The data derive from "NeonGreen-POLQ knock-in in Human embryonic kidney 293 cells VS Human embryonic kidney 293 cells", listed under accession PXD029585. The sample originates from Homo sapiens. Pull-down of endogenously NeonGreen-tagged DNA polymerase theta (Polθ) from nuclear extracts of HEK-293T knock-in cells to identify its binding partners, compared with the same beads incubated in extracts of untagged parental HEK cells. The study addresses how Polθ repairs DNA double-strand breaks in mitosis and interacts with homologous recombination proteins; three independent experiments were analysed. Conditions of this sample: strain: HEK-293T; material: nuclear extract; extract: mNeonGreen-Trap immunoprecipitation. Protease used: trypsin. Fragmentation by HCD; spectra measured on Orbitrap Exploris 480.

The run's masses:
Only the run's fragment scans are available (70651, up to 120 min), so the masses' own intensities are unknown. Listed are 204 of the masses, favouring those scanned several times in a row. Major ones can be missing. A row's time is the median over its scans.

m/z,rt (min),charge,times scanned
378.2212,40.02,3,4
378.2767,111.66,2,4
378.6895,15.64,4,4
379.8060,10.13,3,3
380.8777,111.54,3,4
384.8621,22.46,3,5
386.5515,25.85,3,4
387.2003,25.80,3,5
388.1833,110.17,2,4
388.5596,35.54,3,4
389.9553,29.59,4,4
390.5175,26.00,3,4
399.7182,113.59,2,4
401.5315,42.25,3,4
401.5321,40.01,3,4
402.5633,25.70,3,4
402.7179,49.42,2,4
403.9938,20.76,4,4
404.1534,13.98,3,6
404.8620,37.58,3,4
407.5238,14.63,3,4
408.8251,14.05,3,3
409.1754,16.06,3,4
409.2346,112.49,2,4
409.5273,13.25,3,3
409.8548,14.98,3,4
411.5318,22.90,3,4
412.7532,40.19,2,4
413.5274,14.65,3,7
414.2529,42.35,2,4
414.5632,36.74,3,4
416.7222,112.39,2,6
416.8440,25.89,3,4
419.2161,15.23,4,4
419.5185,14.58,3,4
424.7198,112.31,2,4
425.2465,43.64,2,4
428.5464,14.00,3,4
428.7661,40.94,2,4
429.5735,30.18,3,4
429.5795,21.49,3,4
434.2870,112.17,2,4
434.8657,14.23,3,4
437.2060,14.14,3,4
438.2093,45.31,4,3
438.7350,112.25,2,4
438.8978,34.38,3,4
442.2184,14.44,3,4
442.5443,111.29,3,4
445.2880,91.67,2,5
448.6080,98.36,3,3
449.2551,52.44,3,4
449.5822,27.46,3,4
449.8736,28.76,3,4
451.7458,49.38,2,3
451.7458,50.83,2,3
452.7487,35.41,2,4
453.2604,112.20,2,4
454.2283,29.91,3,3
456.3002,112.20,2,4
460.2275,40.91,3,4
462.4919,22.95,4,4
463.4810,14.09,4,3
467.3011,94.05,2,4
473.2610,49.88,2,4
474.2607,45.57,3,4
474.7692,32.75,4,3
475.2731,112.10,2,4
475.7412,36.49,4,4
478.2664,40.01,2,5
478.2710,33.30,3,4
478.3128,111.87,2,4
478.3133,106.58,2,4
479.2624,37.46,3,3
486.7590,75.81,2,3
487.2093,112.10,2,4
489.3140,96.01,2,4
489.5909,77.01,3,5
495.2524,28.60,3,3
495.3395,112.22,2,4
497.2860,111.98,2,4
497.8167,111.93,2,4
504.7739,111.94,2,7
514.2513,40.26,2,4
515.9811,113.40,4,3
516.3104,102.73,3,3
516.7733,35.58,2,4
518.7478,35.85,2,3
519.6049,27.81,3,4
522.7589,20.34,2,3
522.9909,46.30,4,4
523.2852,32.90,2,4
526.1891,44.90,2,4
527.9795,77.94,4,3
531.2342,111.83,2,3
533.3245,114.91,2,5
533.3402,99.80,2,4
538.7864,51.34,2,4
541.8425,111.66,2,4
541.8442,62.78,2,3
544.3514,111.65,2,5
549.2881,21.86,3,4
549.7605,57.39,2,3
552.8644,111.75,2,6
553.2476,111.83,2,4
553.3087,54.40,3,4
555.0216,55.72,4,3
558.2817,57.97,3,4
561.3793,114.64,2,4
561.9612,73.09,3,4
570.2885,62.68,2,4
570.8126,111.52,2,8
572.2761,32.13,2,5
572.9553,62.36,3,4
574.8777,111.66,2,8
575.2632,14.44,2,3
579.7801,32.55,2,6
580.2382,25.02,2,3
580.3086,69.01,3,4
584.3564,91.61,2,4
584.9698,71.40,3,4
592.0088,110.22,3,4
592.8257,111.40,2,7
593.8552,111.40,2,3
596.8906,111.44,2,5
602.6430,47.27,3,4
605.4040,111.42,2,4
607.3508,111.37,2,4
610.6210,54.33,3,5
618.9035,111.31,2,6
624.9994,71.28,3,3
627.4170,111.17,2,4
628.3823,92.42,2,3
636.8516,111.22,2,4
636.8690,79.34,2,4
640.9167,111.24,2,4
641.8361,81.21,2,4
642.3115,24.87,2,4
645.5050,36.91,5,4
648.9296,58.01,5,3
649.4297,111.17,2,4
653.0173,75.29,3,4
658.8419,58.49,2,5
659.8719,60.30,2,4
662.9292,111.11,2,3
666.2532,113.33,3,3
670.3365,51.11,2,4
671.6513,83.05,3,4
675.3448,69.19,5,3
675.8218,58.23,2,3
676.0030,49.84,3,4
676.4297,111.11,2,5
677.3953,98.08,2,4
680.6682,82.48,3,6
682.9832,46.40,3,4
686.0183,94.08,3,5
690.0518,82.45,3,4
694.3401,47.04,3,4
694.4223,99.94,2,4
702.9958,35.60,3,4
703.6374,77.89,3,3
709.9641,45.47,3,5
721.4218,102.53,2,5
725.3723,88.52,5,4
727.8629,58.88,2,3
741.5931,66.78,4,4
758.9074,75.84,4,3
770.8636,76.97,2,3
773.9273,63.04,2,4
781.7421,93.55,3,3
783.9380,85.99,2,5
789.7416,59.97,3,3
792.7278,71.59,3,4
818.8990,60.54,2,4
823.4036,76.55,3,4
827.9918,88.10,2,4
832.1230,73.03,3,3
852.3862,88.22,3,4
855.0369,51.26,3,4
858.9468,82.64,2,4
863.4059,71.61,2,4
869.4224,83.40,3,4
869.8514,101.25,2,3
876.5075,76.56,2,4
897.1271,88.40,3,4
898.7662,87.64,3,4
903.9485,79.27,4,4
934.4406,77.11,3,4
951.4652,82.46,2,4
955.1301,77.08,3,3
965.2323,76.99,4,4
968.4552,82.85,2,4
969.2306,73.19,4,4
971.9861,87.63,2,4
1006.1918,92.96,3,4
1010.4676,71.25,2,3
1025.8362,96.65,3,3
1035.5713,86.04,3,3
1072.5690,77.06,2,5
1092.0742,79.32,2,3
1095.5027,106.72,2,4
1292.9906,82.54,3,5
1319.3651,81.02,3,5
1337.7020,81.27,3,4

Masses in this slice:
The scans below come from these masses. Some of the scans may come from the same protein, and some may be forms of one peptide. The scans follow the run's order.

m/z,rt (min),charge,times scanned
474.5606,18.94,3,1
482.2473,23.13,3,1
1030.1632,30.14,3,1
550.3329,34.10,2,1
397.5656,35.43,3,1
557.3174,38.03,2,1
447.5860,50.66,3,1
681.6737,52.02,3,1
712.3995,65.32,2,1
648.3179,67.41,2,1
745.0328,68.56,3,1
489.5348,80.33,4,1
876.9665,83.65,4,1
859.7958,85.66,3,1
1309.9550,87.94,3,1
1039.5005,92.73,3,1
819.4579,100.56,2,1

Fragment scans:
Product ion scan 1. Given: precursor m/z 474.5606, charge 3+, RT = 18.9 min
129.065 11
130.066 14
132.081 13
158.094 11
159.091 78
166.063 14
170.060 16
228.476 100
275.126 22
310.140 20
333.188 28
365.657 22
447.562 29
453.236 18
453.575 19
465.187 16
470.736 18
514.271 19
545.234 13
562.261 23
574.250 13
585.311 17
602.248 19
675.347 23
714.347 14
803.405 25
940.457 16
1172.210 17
Top hit: WASHHQINDASR
Confidence in the match: 90%
Matched peaks:
158.094  y1-17
159.091  imm(W)
275.126  internal-HH
310.140  b5^2+
333.188  y3
365.657  b6-17^2+
470.736  y8^2+
545.234  y5-17
562.261  y5
675.347  y6
803.405  y7
940.457  y8

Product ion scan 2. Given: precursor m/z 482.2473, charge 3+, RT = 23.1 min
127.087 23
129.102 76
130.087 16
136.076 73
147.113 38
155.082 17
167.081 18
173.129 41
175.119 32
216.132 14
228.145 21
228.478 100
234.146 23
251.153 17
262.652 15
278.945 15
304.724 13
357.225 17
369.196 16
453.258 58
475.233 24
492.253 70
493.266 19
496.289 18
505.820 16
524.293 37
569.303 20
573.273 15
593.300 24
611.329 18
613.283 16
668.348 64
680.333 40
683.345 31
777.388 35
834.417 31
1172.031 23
Top hit: RAPQASGPSTPGYR
Confidence in the match: 99%
Matched peaks:
127.087  internal-GP-28
136.076  imm(Y)
155.082  internal-GP
175.119  y1
228.145  b2
262.652  b5^2+
453.258  b4
475.233  y4-17
492.253  y4
524.293  b5
593.300  y5
611.329  b6
668.348  b7
680.333  y6
777.388  y7
834.417  y8
Probably co-isolated: SIRPDNM(ox)SEYSK [z=3] - y1 147.113, y2 234.146, b3 357.225, b5 569.303, y5 613.283, b6 683.345

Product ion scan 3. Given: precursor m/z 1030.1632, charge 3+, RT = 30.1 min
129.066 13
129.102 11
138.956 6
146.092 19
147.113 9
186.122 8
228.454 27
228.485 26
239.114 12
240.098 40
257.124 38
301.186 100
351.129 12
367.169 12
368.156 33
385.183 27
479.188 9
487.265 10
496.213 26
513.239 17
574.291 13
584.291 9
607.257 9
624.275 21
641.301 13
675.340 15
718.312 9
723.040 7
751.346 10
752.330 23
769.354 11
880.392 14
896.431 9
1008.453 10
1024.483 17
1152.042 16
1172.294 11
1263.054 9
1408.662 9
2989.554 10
Top hit: QQQQQQQQQQQQQQQQQHVTSWPGK
Confidence in the match: 90%
Matched peaks:
129.102  y1-18
147.113  y1
186.122  y2-18
239.114  b2-18
240.098  b2-17
257.124  b2
301.186  y3
367.169  b3-18
368.156  b3-17
385.183  b3
487.265  y4
496.213  b4-17
513.239  b4
574.291  y5
584.291  y10^2+
624.275  b5-17
641.301  b5
675.340  y6
751.346  b6-18
752.330  b6-17
769.354  b6
880.392  b7-17
1008.453  b8-17
1024.483  p-17^3+
1152.042  y19-17^2+

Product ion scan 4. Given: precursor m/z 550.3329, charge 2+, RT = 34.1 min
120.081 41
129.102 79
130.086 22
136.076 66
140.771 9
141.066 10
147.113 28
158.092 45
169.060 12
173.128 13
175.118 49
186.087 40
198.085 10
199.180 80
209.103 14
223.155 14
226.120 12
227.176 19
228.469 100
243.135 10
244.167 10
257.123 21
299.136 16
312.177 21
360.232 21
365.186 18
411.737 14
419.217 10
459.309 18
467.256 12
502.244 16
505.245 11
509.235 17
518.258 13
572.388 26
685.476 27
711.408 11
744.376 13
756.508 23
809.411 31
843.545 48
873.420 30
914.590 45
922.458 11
Top hit: NAASALLVGRK
Confidence in the match: 99%
Matched peaks:
129.102  y1-18
130.086  y1-17
147.113  y1
158.092  a2
169.060  b2-17
186.087  b2
257.123  b3
360.232  y3
459.309  y4
572.388  y5
685.476  y6
756.508  y7
843.545  y8
914.590  y9

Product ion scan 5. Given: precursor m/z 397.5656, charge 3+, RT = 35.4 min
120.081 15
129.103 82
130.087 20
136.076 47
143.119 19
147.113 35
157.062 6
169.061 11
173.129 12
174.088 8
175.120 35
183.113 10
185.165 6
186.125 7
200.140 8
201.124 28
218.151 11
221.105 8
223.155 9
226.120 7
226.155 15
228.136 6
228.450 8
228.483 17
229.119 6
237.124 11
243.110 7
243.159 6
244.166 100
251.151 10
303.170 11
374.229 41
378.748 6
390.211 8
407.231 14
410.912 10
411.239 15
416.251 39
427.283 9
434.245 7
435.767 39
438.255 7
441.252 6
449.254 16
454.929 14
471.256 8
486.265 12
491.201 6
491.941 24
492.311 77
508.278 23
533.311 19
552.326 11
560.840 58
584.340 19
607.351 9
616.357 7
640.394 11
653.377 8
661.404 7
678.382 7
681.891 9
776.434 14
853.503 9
Top hit: SSKIPAVTYPK
Confidence in the match: 99%
Matched peaks:
129.103  y1-18
130.087  y1-17
136.076  imm(Y)
147.113  y1
157.062  b2-18
226.155  y2-18
244.166  y2
303.170  b3
407.231  y3
416.251  b4
508.278  y4
552.326  y10^2+
584.340  b6
607.351  y5
678.382  y6

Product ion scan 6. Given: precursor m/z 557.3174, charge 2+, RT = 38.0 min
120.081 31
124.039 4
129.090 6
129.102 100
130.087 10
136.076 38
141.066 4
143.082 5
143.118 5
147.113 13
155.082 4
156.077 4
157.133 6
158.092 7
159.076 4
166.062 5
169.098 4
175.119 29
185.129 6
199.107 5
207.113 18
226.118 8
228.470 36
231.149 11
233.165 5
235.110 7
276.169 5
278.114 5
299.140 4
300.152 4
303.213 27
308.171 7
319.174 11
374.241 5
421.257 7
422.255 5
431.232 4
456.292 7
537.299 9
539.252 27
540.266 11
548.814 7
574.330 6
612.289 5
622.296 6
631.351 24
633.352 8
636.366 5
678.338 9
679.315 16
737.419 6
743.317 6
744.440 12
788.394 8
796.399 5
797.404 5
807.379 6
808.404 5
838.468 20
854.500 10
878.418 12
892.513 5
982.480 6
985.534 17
Top hit: KFTTVYNLK
Confidence in the match: 99%
Matched peaks:
120.081  imm(F)
129.102  y1-18
130.087  y1-17
136.076  imm(Y)
147.113  y1
276.169  b2
374.241  y3
537.299  y4
548.814  p-17^2+
636.366  y5
737.419  y6
838.468  y7
985.534  y8
Probably co-isolated: IAVHPDYQGM(ox)GYGSR [z=3] - y1 175.119, b2 185.129, y3 319.174, b4 421.257, y7 743.317, b7 796.399

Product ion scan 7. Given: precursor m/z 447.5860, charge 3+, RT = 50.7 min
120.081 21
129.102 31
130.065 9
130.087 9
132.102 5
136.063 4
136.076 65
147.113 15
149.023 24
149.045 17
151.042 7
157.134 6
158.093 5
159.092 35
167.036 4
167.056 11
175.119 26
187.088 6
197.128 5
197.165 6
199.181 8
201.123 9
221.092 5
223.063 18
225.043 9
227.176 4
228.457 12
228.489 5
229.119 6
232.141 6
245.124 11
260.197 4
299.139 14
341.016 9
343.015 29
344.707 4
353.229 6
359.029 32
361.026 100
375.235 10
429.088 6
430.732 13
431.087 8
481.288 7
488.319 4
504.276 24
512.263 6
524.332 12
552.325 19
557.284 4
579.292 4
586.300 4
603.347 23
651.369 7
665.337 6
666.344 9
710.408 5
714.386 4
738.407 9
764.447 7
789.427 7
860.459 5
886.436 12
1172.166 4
Top hit: RPVQAWVESLR
Confidence in the match: 99%
Matched peaks:
158.093  y1-17
159.092  imm(W)
175.119  y1
232.141  b4-18^2+
353.229  b3
375.235  y3
430.732  y7^2+
481.288  b4
504.276  y4
524.332  a5
552.325  b5
603.347  y5
710.408  a6
738.407  b6
789.427  y6
860.459  y7

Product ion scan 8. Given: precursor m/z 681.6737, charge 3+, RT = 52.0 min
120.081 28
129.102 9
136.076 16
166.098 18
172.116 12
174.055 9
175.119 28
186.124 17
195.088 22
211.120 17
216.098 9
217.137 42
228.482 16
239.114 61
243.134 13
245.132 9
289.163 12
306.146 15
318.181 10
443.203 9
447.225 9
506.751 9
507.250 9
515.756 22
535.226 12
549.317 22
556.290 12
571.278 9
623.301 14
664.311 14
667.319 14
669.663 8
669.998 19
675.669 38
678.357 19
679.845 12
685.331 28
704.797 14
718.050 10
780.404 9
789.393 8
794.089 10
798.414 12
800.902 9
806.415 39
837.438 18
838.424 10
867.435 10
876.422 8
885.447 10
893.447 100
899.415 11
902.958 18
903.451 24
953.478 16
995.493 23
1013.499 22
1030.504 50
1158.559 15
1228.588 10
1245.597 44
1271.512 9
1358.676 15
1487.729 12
Top hit: HTGFLEISQHSQEFINR
Confidence in the match: 99%
Matched peaks:
120.081  imm(F)
175.119  y1
211.120  a2
216.098  internal-SQ
239.114  b2
243.134  internal-LE
289.163  y2
306.146  internal-TGF
318.181  internal-GFL
443.203  b4
447.225  y7^2+
506.751  y8-18^2+
507.250  b9^2+
515.756  y8^2+
549.317  y4
556.290  b5
571.278  y9-17^2+
623.301  y10^2+
667.319  b6-18
675.669  p-18^3+
678.357  y5
679.845  y11^2+
685.331  b6
780.404  b7-18
789.393  y6-17
798.414  b7
800.902  y13^2+
806.415  y6
867.435  b8-18
876.422  y7-17
885.447  b8
893.447  y7
902.958  y15^2+
903.451  y15^2+ isotope
953.478  y16^2+
995.493  b9-18
1013.499  b9
1030.504  y8
1158.559  y9
1245.597  y10
1358.676  y11
1487.729  y12

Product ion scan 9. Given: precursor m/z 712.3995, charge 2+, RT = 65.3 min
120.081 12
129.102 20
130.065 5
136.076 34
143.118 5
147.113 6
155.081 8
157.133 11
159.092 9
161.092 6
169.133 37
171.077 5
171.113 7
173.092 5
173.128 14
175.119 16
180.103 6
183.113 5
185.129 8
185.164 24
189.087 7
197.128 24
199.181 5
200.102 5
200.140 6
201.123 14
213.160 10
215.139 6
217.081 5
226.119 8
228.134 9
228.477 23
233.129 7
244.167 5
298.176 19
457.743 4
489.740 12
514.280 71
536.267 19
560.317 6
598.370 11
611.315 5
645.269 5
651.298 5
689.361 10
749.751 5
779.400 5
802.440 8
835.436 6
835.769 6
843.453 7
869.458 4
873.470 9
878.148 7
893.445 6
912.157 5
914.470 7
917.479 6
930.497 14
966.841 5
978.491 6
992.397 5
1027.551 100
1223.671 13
Top hit: SLPVPGALEQVASR
Confidence in the match: 99%
Matched peaks:
173.128  a2
175.119  y1
183.113  b2-18
201.123  b2
226.119  internal-PGA
298.176  b3
514.280  y10^2+
560.317  y5
689.361  y6
802.440  y7
873.470  y8
930.497  y9
1027.551  y10
1223.671  y12

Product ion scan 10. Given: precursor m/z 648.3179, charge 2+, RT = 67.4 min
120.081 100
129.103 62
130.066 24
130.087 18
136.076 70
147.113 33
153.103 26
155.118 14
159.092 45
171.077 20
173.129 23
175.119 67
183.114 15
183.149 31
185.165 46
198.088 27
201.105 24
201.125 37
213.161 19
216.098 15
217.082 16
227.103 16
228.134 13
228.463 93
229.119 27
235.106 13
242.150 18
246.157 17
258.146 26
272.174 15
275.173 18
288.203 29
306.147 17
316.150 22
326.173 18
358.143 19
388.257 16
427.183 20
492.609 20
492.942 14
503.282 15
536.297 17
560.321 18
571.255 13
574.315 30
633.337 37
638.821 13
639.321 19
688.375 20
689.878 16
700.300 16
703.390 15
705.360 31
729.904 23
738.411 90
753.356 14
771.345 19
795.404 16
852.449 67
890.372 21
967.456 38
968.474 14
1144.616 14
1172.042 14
Top hit: QSIDFMADLQK
Confidence in the match: 99%
Matched peaks:
120.081  imm(F)
129.103  y1-18
130.087  y1-17
147.113  y1
198.088  b2-18
216.098  b2
258.146  y2-17
275.173  y2
316.150  internal-SID
388.257  y3
427.183  b4-17
503.282  y4
574.315  y5
639.321  p-18^2+
705.360  y6
890.372  b8-18
967.456  y8

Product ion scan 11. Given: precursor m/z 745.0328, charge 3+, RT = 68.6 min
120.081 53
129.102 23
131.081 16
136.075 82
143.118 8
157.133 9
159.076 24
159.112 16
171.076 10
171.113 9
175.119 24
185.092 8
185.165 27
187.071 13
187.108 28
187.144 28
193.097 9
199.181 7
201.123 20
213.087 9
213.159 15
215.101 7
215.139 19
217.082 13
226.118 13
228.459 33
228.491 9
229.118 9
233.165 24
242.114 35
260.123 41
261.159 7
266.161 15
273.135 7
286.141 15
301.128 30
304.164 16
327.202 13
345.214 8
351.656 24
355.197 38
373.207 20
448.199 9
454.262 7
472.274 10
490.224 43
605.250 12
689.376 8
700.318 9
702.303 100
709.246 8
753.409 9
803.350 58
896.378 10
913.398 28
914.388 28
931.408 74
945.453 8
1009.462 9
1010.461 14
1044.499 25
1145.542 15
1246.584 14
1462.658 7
Top hit: SATIVADLSETTIQTPDGEER
Confidence in the match: 99%
Matched peaks:
131.081  a2
143.118  internal-VA-28
159.076  b2
171.113  internal-VA
175.119  y1
185.092  internal-PD-28
185.165  internal-IV-28
187.071  internal-AD
187.144  internal-TI-28
201.123  internal-LS
213.087  internal-PD
213.159  internal-IV
215.139  internal-TI
217.082  internal-SE
229.118  internal-DL
242.114  b3-18
260.123  b3
286.141  internal-VAD
304.164  y2
345.214  a4
351.656  y6^2+
355.197  b4-18
373.207  b4
454.262  b5-18
472.274  b5
490.224  y4
605.250  y5
702.303  y6
753.409  b8-18
803.350  y7
913.398  y8-18
914.388  y8-17
931.408  y8
1044.499  y9
1145.542  y10
1246.584  y11
1462.658  y13

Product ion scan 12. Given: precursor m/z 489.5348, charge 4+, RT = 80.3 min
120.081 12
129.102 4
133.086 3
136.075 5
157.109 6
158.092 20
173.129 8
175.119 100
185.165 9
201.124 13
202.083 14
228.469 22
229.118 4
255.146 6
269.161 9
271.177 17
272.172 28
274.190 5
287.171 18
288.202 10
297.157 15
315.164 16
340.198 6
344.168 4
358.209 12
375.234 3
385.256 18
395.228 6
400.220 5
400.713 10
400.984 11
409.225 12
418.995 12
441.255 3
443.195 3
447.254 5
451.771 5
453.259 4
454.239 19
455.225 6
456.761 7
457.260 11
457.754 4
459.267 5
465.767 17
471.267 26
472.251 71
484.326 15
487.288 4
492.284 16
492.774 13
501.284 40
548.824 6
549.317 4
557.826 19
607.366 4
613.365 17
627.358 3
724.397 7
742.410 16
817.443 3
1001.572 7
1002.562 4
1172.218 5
Top hit: QHRGPQLLALVEEVLPR
Confidence in the match: 99%
Matched peaks:
157.109  y1-18
158.092  y1-17
175.119  y1
201.124  internal-VE-28
229.118  internal-VE
255.146  y2-17
272.172  y2
344.168  b6-17^2+
385.256  y3
400.220  b7-18^2+
400.713  b7-17^2+
409.225  b7^2+
456.761  b8-18^2+
465.767  b8^2+
484.326  y4
492.284  b9-18^2+
492.774  b9-17^2+
501.284  b9^2+
548.824  b10-18^2+
549.317  b10-17^2+
557.826  b10^2+
607.366  b11^2+
613.365  y5
724.397  y6-18
742.410  y6
817.443  b7
1001.572  b9

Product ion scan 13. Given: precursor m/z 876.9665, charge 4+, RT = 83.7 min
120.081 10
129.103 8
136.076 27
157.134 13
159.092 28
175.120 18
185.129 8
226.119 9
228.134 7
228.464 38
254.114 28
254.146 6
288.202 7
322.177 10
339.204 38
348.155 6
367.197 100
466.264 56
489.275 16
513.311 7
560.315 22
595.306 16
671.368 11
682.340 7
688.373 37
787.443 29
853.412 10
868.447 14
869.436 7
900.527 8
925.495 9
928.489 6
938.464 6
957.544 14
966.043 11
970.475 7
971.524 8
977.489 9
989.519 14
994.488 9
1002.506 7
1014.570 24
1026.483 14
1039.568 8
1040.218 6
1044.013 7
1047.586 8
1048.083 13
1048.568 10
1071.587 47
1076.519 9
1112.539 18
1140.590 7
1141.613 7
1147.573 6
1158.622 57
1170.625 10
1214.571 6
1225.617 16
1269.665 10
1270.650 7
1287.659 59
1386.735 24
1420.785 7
Top hit: ALELDRNNADLWYNLAIVHIELKEPNEALK
Confidence in the match: 90%
Matched peaks:
129.103  y1-18
136.076  imm(Y)
157.134  a2
159.092  imm(W)
185.129  b2
671.368  y6
900.527  y16-17^2+
957.544  y17-17^2+
966.043  y17^2+
1047.586  y18^2+
1048.083  y18^2+ isotope
1112.539  b10
1170.625  y10
1225.617  b11
1420.785  y12

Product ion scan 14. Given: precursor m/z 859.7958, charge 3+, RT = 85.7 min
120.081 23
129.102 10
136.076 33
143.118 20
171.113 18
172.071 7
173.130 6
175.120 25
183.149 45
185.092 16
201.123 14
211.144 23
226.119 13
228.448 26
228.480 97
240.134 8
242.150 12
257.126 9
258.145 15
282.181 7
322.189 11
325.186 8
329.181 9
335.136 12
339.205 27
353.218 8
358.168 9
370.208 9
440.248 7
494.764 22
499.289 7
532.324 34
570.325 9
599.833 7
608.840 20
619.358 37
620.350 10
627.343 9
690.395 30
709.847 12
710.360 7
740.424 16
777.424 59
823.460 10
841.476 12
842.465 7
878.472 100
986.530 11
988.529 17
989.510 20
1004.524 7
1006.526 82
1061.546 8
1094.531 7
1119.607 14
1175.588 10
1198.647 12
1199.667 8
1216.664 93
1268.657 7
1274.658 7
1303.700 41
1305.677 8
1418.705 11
Top hit: AVSLQQLTYGNVSPIQTSASPLFR
Confidence in the match: 99%
Matched peaks:
120.081  imm(F)
136.076  imm(Y)
143.118  a2
171.113  b2
172.071  internal-GN
173.130  internal-SL-28
175.120  y1
183.149  internal-PI-28
185.092  internal-SP
201.123  internal-SL
211.144  internal-PI
240.134  b3-18
242.150  internal-LQ
257.126  internal-QQ
258.145  b3
322.189  y2
329.181  internal-SLQ
335.136  internal-YGN
339.205  internal-PIQ
353.218  b4-18
358.168  internal-GNVS
370.208  internal-LQQ
440.248  internal-PIQT
494.764  y9-18^2+
499.289  b5
532.324  y4
599.833  y11-18^2+
608.840  y11^2+
619.358  y5
627.343  b6
690.395  y6
740.424  b7
777.424  y7
823.460  b8-18
841.476  b8
878.472  y8
986.530  b9-18
988.529  y9-18
989.510  y9-17
1004.524  b9
1006.526  y9
1061.546  b10
1119.607  y10
1175.588  b11
1198.647  y11-18
1216.664  y11
1274.658  b12
1303.700  y12

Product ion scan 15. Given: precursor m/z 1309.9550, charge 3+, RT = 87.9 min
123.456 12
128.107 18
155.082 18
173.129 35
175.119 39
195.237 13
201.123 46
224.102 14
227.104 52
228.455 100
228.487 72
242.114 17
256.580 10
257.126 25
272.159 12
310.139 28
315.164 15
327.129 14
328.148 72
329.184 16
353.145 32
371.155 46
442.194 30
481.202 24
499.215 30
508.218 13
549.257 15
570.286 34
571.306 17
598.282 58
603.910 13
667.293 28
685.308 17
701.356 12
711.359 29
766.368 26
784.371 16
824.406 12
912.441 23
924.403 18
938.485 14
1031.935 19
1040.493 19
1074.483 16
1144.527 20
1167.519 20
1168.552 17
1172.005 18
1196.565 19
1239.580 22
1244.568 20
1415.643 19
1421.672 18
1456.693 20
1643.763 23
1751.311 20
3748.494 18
Top hit: unknown

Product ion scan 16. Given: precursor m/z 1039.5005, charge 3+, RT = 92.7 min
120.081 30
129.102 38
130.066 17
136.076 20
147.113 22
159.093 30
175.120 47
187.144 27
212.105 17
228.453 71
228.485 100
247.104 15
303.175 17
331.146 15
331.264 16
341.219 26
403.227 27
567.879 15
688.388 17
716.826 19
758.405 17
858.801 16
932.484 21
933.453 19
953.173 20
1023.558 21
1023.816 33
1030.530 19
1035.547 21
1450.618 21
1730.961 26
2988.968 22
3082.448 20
Top hit: no peptide assigned

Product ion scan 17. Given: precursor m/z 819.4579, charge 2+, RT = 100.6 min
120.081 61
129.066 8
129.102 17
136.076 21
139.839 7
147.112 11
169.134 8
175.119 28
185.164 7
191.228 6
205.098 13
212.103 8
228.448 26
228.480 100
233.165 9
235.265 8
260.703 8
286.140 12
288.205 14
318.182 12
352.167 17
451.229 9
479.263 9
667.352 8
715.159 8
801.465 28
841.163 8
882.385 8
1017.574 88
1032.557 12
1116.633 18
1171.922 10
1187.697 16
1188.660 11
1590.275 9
Top hit: GFFVAVPVAVTFLDR
Confidence in the match: 90%
Matched peaks:
120.081  imm(F)
175.119  y1
205.098  b2
318.182  internal-FVA
352.167  b3
451.229  b4
1017.574  y9
1116.633  y10
1187.697  y11

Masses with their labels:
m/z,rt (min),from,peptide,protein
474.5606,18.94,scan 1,WASHHQINDASR,TENT2
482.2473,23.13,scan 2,RAPQASGPSTPGYR,ZXDC
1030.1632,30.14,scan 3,QQQQQQQQQQQQQQQQQHVTSWPGK,VEZF1
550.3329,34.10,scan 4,NAASALLVGRK,WDR59
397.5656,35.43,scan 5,SSKIPAVTYPK,TRMT10C
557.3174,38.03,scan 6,KFTTVYNLK,ZXDC
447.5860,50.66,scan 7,RPVQAWVESLR,MRPL4
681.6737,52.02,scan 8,HTGFLEISQHSQEFINR,TRMT10C
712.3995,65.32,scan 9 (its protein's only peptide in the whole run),SLPVPGALEQVASR,WIZ (or a close relative) (rests on one peptide)
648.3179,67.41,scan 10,QSIDFMADLQK,BRD7
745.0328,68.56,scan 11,SATIVADLSETTIQTPDGEER,AAAS
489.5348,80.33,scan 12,QHRGPQLLALVEEVLPR,PODXL2
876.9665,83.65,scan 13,ALELDRNNADLWYNLAIVHIELKEPNEALK,TMTC3
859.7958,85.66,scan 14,AVSLQQLTYGNVSPIQTSASPLFR,TENT2
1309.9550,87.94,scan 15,not assigned,-
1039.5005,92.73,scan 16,not assigned,-
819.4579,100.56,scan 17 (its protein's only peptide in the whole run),GFFVAVPVAVTFLDR,IMMP2L (rests on one peptide)

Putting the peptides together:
- Scans 1 and 14: 2 peptides of Poly(A) RNA polymerase GLD2 (TENT2, Q6PIY7). These scans cover residues 50-73 and 314-325 of its 484 residues.
- Scans 2 and 6: 2 peptides of Zinc finger protein ZXDC (ZXDC, Q2QGD7). These scans cover residues 163-176 and 248-256 of its 858 residues.
- Scans 5 and 8: 2 peptides of tRNA methyltransferase 10 homolog C (TRMT10C, Q7L0Y3). These scans cover residues 41-51 and 381-397 of its 403 residues.